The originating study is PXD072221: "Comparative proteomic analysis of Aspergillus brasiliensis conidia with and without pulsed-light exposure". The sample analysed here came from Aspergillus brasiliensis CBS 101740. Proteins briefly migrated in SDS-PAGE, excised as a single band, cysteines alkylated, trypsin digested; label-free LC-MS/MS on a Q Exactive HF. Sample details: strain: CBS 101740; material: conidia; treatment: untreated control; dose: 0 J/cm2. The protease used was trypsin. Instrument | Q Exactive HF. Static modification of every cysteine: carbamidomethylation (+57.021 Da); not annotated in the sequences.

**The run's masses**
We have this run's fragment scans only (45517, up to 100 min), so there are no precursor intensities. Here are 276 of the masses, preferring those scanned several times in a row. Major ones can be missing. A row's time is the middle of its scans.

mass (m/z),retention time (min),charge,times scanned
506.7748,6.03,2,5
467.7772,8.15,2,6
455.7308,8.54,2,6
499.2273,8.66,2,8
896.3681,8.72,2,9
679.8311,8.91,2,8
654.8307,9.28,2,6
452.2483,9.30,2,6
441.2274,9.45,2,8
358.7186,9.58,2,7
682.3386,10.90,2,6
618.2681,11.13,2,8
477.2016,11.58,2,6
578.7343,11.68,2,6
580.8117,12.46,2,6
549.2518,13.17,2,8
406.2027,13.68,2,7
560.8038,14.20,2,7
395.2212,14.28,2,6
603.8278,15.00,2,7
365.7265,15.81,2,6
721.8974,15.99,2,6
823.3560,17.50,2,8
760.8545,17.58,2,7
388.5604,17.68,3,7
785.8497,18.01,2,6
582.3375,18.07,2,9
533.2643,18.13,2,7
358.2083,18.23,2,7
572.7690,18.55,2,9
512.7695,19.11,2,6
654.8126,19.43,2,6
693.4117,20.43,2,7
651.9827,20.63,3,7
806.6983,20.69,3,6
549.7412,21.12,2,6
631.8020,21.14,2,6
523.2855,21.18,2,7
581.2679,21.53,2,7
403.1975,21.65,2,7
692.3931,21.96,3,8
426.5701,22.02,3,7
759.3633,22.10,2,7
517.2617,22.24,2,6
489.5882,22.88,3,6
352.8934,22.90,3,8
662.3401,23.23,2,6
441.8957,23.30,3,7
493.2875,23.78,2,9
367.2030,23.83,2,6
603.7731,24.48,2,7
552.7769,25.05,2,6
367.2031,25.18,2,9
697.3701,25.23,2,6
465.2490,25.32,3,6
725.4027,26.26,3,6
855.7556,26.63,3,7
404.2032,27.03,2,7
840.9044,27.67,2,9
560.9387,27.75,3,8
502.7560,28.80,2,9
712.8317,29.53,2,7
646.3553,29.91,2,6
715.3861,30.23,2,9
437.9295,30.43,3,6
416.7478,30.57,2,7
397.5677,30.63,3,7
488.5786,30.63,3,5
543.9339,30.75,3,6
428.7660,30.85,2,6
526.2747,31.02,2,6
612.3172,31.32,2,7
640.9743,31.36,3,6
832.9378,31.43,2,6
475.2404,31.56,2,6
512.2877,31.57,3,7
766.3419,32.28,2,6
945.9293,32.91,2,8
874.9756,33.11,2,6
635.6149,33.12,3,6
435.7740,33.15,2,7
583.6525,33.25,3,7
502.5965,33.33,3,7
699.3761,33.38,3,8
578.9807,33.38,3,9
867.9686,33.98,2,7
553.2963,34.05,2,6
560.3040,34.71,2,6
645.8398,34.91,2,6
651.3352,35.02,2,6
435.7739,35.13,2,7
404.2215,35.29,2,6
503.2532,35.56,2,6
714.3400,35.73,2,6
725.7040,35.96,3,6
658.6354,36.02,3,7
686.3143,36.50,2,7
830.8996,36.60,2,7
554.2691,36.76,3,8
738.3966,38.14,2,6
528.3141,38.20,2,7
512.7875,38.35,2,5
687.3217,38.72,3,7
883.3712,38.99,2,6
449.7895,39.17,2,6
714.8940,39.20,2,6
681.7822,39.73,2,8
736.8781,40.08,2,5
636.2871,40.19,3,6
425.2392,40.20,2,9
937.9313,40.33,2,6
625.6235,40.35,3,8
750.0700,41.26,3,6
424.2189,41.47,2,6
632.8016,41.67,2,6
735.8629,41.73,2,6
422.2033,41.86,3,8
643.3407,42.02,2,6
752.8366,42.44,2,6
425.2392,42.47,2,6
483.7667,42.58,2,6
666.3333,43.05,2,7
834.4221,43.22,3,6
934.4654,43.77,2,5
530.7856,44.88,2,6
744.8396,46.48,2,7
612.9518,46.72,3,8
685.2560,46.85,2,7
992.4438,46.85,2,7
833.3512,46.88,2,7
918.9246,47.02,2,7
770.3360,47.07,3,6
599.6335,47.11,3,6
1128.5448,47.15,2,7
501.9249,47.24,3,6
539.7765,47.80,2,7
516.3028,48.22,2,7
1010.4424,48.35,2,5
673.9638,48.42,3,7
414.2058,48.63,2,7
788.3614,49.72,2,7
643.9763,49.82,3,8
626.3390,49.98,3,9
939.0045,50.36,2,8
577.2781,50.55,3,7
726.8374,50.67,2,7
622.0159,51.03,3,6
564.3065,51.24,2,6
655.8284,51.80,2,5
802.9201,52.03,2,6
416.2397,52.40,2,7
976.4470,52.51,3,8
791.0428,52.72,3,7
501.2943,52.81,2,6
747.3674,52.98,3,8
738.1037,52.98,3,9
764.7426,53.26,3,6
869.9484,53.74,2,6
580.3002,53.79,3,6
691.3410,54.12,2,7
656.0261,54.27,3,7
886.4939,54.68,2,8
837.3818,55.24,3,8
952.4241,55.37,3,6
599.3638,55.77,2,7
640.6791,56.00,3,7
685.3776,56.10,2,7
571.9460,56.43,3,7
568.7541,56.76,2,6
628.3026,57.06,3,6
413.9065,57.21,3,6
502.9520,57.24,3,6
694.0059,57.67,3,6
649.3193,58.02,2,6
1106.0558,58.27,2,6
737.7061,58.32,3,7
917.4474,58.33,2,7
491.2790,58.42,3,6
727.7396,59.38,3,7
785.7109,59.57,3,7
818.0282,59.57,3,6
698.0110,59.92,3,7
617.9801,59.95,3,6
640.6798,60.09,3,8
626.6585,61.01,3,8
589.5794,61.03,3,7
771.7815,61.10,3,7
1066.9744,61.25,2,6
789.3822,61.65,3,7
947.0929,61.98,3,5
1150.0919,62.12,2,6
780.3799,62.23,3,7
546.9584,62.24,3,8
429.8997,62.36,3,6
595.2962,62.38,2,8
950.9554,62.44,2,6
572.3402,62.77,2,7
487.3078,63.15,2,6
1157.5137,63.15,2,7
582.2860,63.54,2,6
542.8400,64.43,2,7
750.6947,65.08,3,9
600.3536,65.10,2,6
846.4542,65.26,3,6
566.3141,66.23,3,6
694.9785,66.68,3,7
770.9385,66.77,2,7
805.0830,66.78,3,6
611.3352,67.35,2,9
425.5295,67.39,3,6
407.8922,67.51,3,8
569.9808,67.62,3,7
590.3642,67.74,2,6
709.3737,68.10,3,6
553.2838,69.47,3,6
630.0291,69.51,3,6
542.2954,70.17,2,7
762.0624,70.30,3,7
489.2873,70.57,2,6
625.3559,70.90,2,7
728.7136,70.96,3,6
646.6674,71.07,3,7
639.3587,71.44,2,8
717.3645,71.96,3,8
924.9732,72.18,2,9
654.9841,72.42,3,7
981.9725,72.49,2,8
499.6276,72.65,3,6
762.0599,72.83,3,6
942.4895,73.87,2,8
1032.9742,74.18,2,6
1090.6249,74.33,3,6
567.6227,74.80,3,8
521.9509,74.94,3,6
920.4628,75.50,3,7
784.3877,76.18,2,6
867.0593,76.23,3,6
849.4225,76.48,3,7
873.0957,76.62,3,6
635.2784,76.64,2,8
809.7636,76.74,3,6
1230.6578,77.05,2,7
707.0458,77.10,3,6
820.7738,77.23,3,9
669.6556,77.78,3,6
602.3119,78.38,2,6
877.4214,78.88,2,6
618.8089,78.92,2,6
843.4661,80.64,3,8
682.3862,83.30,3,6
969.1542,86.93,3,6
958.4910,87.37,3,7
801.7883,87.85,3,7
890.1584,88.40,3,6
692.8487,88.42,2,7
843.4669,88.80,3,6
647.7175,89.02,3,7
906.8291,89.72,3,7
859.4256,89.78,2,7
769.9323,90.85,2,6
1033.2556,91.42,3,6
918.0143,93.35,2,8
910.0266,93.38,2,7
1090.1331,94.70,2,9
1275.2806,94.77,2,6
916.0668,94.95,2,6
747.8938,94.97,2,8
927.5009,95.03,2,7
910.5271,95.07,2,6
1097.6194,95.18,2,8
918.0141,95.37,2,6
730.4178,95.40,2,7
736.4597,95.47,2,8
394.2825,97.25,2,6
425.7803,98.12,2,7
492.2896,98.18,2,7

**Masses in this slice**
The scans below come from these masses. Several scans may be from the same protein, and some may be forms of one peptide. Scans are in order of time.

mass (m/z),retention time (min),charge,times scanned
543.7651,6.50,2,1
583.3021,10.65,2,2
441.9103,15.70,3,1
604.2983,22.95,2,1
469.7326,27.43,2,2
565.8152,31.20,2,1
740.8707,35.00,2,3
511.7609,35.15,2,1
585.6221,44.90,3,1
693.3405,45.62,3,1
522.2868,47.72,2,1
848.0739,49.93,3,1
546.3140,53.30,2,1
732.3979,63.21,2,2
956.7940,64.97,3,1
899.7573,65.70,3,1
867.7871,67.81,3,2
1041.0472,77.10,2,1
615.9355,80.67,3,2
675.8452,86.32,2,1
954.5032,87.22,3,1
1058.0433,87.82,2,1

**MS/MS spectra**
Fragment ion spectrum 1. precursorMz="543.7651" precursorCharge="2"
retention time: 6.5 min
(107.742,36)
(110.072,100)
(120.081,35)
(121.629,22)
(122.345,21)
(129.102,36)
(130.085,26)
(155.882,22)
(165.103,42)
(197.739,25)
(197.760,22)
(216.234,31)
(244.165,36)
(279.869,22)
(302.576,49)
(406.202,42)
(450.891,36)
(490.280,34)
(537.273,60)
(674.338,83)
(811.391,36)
Fragment annotation: y5 at 537.273 | y6 at 674.338 | y7 at 811.391 | y7^2 at 406.202 | Imm-H at 110.072 | Imm-F at 120.081
Possible identities:
1. FQHHFASGR, probability 0.90

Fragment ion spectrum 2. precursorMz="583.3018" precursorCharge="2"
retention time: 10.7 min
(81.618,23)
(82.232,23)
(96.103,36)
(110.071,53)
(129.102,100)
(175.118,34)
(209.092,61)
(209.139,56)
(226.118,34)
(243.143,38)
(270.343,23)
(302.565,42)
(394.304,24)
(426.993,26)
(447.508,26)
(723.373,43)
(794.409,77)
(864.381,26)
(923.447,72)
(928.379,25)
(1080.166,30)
Fragment annotation: y1 at 175.118 | y6 at 723.373 | y7 at 794.409 | y8 at 923.447 | b2 at 243.143 | b2-17 at 226.118
Possible identities:
1. NKEAYSINAR, probability 0.90

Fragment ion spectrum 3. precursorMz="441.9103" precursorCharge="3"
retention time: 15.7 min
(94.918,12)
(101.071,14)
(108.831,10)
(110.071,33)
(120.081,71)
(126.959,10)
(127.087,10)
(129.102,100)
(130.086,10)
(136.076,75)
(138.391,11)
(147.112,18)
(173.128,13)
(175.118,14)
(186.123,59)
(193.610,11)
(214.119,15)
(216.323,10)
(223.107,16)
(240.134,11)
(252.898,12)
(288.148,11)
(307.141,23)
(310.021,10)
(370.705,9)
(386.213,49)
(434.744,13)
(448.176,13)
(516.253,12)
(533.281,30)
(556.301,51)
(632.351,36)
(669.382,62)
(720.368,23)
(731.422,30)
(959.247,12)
Fragment annotation: y1 at 175.118 | y4 at 386.213 | y4^2 at 193.610 | y5 at 533.281 | y6 at 632.351 | y7 at 731.422 | y8^2 at 434.744 | y5-17 at 516.253 | b2-18 at 240.134 | b5-18^2 at 288.148 | Imm-H at 110.071 | Imm-F at 120.081
Possible identities:
1. EKPTHVVFPGGR, probability 0.98

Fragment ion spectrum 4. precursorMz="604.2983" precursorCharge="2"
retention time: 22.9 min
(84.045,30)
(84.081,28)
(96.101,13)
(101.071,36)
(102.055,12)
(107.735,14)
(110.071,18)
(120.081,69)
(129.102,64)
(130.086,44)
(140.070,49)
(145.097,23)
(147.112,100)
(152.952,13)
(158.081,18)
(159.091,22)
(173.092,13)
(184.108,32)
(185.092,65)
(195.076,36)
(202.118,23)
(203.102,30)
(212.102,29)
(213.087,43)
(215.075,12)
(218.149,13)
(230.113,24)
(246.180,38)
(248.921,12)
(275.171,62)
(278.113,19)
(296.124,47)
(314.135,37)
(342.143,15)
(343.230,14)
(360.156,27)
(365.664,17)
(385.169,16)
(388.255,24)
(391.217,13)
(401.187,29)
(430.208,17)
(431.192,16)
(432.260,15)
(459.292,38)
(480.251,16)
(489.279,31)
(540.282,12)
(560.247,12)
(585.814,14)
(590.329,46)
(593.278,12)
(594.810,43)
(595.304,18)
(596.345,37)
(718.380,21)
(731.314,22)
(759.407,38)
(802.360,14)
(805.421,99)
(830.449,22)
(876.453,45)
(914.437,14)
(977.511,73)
Fragment annotation: y1 at 147.112 | y2 at 246.180 | y3 at 432.260 | y4 at 489.279 | y5 at 590.329 | y6 at 718.380 | y7 at 805.421 | y8 at 876.453 | y9 at 977.511 | y1-18 at 129.102 | y1-17 at 130.086 | y9-18^2 at 480.251 | b2-18 at 213.087 | b3-18 at 314.135 | b4-18 at 385.169 | a1 at 102.055 | a2 at 203.102 | precursor-18^2 at 595.304 | Imm-E-18 at 84.045 | Imm-K-17 at 84.081 | Imm-Q at 101.071 | Imm-W at 159.091
Possible identities:
1. ETTASQTGWVK, probability 0.90

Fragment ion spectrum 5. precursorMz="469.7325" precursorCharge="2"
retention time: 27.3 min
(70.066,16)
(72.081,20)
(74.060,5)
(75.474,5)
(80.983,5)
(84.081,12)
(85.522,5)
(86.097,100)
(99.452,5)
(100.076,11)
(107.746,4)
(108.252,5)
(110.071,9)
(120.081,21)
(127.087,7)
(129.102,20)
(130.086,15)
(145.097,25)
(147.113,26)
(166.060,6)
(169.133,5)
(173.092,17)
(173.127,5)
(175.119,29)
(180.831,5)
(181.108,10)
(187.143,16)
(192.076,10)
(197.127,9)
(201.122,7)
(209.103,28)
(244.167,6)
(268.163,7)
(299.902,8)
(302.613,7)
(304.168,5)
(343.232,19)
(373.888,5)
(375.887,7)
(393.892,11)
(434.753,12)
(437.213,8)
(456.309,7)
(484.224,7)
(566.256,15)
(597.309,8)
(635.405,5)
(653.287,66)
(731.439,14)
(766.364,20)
Fragment annotation: y1 at 175.119 | y3 at 437.213 | y4 at 566.256 | y5 at 653.287 | y6 at 766.364 | b2 at 173.092 | b3-18 at 268.163 | a2 at 145.097 | int IS-28 at 173.127 | int IS at 201.122 | Imm-T at 74.060 | Imm-L/I at 86.097 | Imm-F at 120.081
Possible identities:
1. ATISEFDR, probability 0.99

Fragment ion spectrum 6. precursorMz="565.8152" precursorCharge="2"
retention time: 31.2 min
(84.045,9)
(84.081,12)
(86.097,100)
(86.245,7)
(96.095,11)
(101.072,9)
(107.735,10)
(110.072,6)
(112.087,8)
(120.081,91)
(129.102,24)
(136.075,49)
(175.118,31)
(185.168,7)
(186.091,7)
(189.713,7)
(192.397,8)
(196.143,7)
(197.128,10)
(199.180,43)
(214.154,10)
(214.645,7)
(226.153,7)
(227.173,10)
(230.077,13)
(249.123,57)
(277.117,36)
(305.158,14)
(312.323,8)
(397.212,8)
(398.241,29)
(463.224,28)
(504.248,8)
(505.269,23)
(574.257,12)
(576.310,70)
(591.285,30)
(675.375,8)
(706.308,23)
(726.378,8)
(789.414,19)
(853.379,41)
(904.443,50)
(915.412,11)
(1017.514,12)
Fragment annotation: y1 at 175.118 | y5 at 505.269 | y6 at 576.310 | y7 at 675.375 | y8 at 789.414 | y9 at 904.443 | y10 at 1017.514 | b2 at 227.173 | a2 at 199.180 | Imm-L/I at 86.097 | Imm-R-17 at 112.087
Possible identities:
1. ILDNVAGSSVR, probability 0.90

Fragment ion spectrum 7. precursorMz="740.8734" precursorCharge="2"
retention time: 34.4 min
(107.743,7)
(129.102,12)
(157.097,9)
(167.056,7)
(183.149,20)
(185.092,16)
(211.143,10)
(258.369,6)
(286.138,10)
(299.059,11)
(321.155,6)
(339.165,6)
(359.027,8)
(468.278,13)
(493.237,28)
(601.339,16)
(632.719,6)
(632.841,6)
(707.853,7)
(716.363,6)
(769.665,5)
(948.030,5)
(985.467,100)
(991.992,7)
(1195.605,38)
Fragment annotation: y5 at 601.339 | y6 at 716.363 | y9 at 985.467 | y9^2 at 493.237 | y11 at 1195.605 | b2 at 185.092 | b3 at 286.138 | a2 at 157.097 | int PI-28 at 183.149 | int PI at 211.143
Possible identities:
1. SPTPIPGDDGQQLR, probability 0.90

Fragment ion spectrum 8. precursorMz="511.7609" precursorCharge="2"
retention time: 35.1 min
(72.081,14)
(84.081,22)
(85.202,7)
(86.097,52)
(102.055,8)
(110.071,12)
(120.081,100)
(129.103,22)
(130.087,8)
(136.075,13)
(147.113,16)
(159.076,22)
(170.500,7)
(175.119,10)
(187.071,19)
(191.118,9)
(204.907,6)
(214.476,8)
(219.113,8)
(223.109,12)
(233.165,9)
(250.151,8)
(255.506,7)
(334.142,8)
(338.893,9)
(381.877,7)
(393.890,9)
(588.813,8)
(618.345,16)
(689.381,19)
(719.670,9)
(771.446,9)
Fragment annotation: y1 at 147.113 | y5 at 618.345 | y6 at 689.381 | b2 at 187.071 | b3 at 334.142 | y1-18 at 129.103 | y1-17 at 130.087 | a2 at 159.076 | int AF-28 at 191.118 | int AF at 219.113 | Imm-K-17 at 84.081 | Imm-L/I at 86.097 | Imm-E at 102.055 | Imm-F at 120.081
Possible identities:
1. DAFATIQEK, probability 0.75

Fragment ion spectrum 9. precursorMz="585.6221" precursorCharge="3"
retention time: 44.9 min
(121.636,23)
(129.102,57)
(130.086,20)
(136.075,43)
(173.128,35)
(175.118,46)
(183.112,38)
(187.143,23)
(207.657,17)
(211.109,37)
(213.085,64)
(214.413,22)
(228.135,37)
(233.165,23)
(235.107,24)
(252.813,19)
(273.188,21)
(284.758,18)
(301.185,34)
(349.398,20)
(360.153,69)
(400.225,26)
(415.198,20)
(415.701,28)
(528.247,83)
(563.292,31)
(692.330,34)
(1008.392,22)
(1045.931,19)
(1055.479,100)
Fragment annotation: y1 at 175.118 | y3 at 400.225 | y4 at 563.292 | y5 at 692.330 | y6^2 at 415.198 | y8 at 1055.479 | y8^2 at 528.247 | b2 at 228.135 | b2-17 at 211.109 | int PD at 213.085 | int PDF at 360.153 | Imm-Y at 136.075
Possible identities:
1. LNPDFLPEHEYPQR, probability 0.99

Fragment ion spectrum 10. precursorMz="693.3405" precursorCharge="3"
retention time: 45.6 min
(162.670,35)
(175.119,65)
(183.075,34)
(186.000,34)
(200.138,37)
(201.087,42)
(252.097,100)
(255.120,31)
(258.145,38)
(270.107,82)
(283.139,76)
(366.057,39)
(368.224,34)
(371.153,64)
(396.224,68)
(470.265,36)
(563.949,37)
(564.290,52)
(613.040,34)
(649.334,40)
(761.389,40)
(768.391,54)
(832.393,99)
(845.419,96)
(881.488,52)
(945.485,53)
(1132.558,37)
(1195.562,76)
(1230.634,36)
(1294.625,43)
Fragment annotation: y10 at 1195.562 | y11 at 1294.625 | y13^2 at 761.389 | b2 at 201.087 | b16^2 at 845.419 | y2-17 at 258.145 | y11-64 at 1230.634 | b2-18 at 183.075 | b3-18 at 270.107 | b4-18 at 371.153 | int PAN at 283.139 | int PANI at 396.224
Possible identities:
1. [Acetyl]-ASSTPANIVSDSELM[Oxidation]KNQK, probability 0.90

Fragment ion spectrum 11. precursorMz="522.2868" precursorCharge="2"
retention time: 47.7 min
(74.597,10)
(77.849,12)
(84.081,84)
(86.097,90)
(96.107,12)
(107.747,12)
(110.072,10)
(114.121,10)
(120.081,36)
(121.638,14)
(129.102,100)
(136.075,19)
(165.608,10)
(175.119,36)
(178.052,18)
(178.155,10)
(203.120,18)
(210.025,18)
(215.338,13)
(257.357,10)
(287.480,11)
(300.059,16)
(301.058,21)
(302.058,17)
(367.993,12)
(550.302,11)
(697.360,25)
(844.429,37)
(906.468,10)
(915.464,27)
Fragment annotation: y1 at 175.119 | y5 at 697.360 | y6 at 844.429 | y7 at 915.464 | Imm-K-17 at 84.081 | Imm-F at 120.081
Possible identities:
1. KAFFEVFR, probability 0.99

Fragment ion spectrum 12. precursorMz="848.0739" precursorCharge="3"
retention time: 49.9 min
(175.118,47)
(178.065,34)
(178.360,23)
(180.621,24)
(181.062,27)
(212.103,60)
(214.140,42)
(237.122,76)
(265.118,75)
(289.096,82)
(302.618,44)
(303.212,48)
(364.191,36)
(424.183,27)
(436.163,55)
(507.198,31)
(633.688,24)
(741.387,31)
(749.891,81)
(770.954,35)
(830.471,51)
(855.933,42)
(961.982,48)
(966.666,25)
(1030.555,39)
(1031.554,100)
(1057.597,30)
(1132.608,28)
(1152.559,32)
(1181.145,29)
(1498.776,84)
Fragment annotation: y1 at 175.118 | y2 at 303.212 | y7 at 830.471 | y9 at 1057.597 | y13 at 1498.776 | y13^2 at 749.891 | y15^2 at 855.933 | b2 at 289.096 | b3 at 436.163 | b4 at 507.198 | y13-17^2 at 741.387 | int NP at 212.103 | int PNPD at 424.183
Possible identities:
1. CQFANPNPDPNETNIDIIGEKR, probability 0.90

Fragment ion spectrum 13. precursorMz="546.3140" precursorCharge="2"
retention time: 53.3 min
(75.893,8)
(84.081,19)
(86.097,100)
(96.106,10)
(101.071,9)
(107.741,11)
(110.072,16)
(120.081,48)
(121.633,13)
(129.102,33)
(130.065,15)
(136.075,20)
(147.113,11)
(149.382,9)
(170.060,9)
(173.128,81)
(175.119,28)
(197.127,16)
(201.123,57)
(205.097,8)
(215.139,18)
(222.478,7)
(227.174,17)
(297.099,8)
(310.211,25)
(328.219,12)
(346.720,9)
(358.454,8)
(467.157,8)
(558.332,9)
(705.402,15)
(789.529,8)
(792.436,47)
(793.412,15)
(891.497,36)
Fragment annotation: y1 at 175.119 | y5 at 558.332 | y6 at 705.402 | y7 at 792.436 | y8 at 891.497 | b2 at 201.123 | a2 at 173.128 | Imm-L/I at 86.097 | Imm-Q at 101.071 | Imm-F at 120.081
Possible identities:
1. SIVSFQAALR, probability 0.90

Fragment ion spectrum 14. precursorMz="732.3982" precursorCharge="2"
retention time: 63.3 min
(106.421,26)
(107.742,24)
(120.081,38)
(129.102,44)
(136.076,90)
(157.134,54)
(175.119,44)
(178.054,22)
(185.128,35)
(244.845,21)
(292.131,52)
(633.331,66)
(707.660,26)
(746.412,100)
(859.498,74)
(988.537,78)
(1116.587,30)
Fragment annotation: y1 at 175.119 | y6 at 633.331 | y7 at 746.412 | y8 at 859.498 | y9 at 988.537 | y10 at 1116.587 | b2 at 185.128 | a2 at 157.134 | Imm-Y at 136.076
Possible identities:
1. AIYQEIISNAVSR, probability 0.99

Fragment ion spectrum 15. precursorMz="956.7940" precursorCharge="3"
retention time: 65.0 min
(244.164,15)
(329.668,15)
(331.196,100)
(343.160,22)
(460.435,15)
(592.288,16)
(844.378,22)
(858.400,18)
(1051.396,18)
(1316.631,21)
Fragment annotation: y3 at 331.196 | y13 at 1316.631 | b3 at 343.160 | b7 at 844.378
Possible identities:
1. VDQWSDLPDPGQTIGQQEAAQSSVPSK, probability 0.60

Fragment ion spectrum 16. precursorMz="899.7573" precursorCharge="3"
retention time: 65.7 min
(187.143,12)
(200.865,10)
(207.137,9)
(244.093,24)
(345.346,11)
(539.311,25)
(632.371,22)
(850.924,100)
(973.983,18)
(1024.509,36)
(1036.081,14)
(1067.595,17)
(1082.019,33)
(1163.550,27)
Fragment annotation: y6 at 632.371 | y16^2 at 850.924 | y18^2 at 973.983 | y19^2 at 1024.509 | y20^2 at 1082.019 | y21^2 at 1163.550 | b2 at 244.093
Possible identities:
1. DQQYDTFVPCGGRPESIDLSTVGR, probability 0.90

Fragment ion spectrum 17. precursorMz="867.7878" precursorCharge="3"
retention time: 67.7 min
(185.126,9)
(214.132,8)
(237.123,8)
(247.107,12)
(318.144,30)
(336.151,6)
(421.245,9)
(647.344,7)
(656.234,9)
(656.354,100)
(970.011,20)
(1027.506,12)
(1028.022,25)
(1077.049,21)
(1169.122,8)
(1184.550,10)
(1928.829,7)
Fragment annotation: y11^2 at 656.354 | y18^2 at 970.011 | y20^2 at 1077.049 | y22^2 at 1169.122 | b3 at 336.151 | y11-18^2 at 647.344 | b2-18 at 247.107 | b3-18 at 318.144 | a2 at 237.123 | int AI at 185.126
Possible identities:
1. YTAIVDGSGVIVDPQGLDREELVR, probability 0.60

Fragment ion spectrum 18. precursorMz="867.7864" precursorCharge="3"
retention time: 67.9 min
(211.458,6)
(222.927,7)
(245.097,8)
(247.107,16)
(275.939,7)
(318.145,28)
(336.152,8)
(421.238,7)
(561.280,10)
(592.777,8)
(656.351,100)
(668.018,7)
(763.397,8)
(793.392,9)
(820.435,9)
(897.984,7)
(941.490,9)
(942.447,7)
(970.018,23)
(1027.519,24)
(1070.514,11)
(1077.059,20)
Fragment annotation: y11^2 at 656.351 | y13^2 at 763.397 | y16^2 at 897.984 | y17^2 at 941.490 | y18^2 at 970.018 | y19^2 at 1027.519 | y20^2 at 1077.059 | b3 at 336.152 | b2-18 at 247.107 | b3-18 at 318.145
Possible identities:
1. YTAIVDGSGVIVDPQGLDREELVR, probability 0.90

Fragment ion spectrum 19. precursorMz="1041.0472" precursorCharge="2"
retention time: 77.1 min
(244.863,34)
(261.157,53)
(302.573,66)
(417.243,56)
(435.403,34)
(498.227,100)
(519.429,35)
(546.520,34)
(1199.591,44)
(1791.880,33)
Fragment annotation: y2 at 261.157 | y4 at 417.243 | b4 at 498.227 | b11 at 1199.591
Possible identities:
1. RPEDPIGGIYTFGFIGVNK picked at isotope +1, probability 0.60

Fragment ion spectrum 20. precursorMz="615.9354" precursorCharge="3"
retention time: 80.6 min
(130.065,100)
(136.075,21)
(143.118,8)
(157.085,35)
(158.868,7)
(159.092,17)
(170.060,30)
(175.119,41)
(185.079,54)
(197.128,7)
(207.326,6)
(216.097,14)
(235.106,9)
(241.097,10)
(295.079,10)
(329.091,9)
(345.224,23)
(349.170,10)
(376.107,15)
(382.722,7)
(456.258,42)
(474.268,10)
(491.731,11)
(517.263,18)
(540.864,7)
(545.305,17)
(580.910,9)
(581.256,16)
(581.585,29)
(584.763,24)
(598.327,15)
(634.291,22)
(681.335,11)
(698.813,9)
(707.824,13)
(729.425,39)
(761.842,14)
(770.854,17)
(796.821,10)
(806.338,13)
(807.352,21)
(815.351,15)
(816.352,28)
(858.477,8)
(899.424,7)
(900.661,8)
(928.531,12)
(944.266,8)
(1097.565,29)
Fragment annotation: none
Possible identities: no confident match

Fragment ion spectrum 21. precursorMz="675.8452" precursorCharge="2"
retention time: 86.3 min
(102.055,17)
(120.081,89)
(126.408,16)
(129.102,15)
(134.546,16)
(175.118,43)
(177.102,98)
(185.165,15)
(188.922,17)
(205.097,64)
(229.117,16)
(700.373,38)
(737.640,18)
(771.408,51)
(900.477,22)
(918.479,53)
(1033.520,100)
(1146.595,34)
Fragment annotation: none
Possible identities: no confident match

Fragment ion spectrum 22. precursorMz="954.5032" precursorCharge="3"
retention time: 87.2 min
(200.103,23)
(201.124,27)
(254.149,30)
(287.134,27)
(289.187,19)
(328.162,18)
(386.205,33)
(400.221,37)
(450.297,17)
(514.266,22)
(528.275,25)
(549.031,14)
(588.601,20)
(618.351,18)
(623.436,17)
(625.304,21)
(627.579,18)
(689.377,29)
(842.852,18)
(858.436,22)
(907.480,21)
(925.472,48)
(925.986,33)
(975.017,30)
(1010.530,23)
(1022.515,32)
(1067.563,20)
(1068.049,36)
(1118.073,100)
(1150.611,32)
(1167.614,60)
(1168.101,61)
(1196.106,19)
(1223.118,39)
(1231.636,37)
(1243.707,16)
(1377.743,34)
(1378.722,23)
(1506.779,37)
Fragment annotation: y5 at 618.351 | y6 at 689.377 | y8 at 907.480 | y9 at 1022.515 | y10 at 1150.611 | y13 at 1377.743 | y14 at 1506.779 | y17^2 at 925.472 | y18^2 at 975.017 | y19^2 at 1010.530 | y20^2 at 1067.563 | y21^2 at 1118.073 | y22^2 at 1167.614 | y23^2 at 1231.636 | b2 at 201.124 | b4 at 400.221 | b5 at 528.275 | y3-18 at 386.205 | y23-17^2 at 1223.118 | b3-18 at 254.149 | int AQ at 200.103 | int SAQ at 287.134 | int AQQ at 328.162
Possible identities:
1. LSAQQVTNAVTEIEGGIKDAFATIQEK, probability 0.99

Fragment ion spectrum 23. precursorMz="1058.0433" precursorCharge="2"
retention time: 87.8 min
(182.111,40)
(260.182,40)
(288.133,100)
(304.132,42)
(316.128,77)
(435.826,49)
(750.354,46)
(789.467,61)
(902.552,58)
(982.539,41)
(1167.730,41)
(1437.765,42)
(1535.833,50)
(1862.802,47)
Fragment annotation: y7 at 789.467 | y8 at 902.552 | y13 at 1535.833 | b2 at 316.128 | a2 at 288.133
Possible identities:
1. EWYTGLNWYITELSIVK, probability 0.90

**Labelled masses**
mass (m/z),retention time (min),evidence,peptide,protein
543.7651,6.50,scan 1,FQHHFASGR,NAD-specific glutamate dehydrogenase (A0A1L9UUL6)
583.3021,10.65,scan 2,NKEAYSINAR,NAD-specific glutamate dehydrogenase (A0A1L9UUL6)
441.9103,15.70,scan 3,EKPTHVVFPGGR,Uncharacterized protein (A0A1L9V0E2)
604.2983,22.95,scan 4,ETTASQTGWVK,Uncharacterized protein (A0A1L9U1N3)
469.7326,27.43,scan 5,ATISEFDR,NAD-specific glutamate dehydrogenase (A0A1L9UUL6)
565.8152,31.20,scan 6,ILDNVAGSSVR,NAD-specific glutamate dehydrogenase (A0A1L9UUL6)
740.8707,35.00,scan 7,SPTPIPGDDGQQLR,NAD-specific glutamate dehydrogenase (A0A1L9UUL6)
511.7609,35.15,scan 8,DAFATIQEK (uncertain),"Uncharacterized protein (A0A1L9U1N3), if the peptide is right"
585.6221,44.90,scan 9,LNPDFLPEHEYPQR,NAD-specific glutamate dehydrogenase (A0A1L9UUL6)
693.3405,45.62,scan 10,[Acetyl]-ASSTPANIVSDSELM[Oxidation]KNQK,Uncharacterized protein (A0A1L9U1N3)
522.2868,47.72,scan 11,KAFFEVFR,Uncharacterized protein (A0A1L9V0E2)
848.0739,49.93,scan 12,CQFANPNPDPNETNIDIIGEKR,NAD-specific glutamate dehydrogenase (A0A1L9UUL6)
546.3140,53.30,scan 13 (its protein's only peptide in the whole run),SIVSFQAALR,Translation repressor/antiviral protein Ski3 (A0A1L9UK95) (rests on one peptide)
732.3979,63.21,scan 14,AIYQEIISNAVSR,NAD-specific glutamate dehydrogenase (A0A1L9UUL6)
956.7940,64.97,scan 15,VDQWSDLPDPGQTIGQQEAAQSSVPSK (uncertain),"Uncharacterized protein (A0A1L9U1N3), if the peptide is right"
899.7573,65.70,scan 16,DQQYDTFVPCGGRPESIDLSTVGR,NAD-specific glutamate dehydrogenase (A0A1L9UUL6)
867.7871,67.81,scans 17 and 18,YTAIVDGSGVIVDPQGLDREELVR,NAD-specific glutamate dehydrogenase (A0A1L9UUL6)
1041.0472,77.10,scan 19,RPEDPIGGIYTFGFIGVNK picked at isotope +1 (uncertain),"Uncharacterized protein (A0A1L9U1N3), if the peptide is right"
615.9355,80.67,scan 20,unknown,-
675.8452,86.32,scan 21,unknown,-
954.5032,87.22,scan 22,LSAQQVTNAVTEIEGGIKDAFATIQEK,Uncharacterized protein (A0A1L9U1N3)
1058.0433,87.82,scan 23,EWYTGLNWYITELSIVK,Uncharacterized protein (A0A1L9U1N3)

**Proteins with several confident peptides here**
- Scans 1, 2, 5, 6, 7, 9, 12, 14, 16 and 18: 10 peptides of NAD-specific glutamate dehydrogenase (ASPBRDRAFT_51188, A0A1L9UUL6). These scans cover residues 55-65, 225-238, 245-266, 277-289, 390-398, 558-571, 605-614, 785-808, 814-821 and 861-884 of its 1107 residues. Scan 17 may belong here too.
- Scans 3 and 11: 2 peptides of Uncharacterized protein (ASPBRDRAFT_25073, A0A1L9V0E2). These scans cover residues 70-77 and 80-91 of its 182 residues.
- Scans 4, 10, 22 and 23: 4 peptides of Uncharacterized protein (ASPBRDRAFT_201675, A0A1L9U1N3). These scans cover residues 2-20, 57-67, 697-723 and 1026-1042 of its 1143 residues. Scans 8, 15 and 19 may belong here too.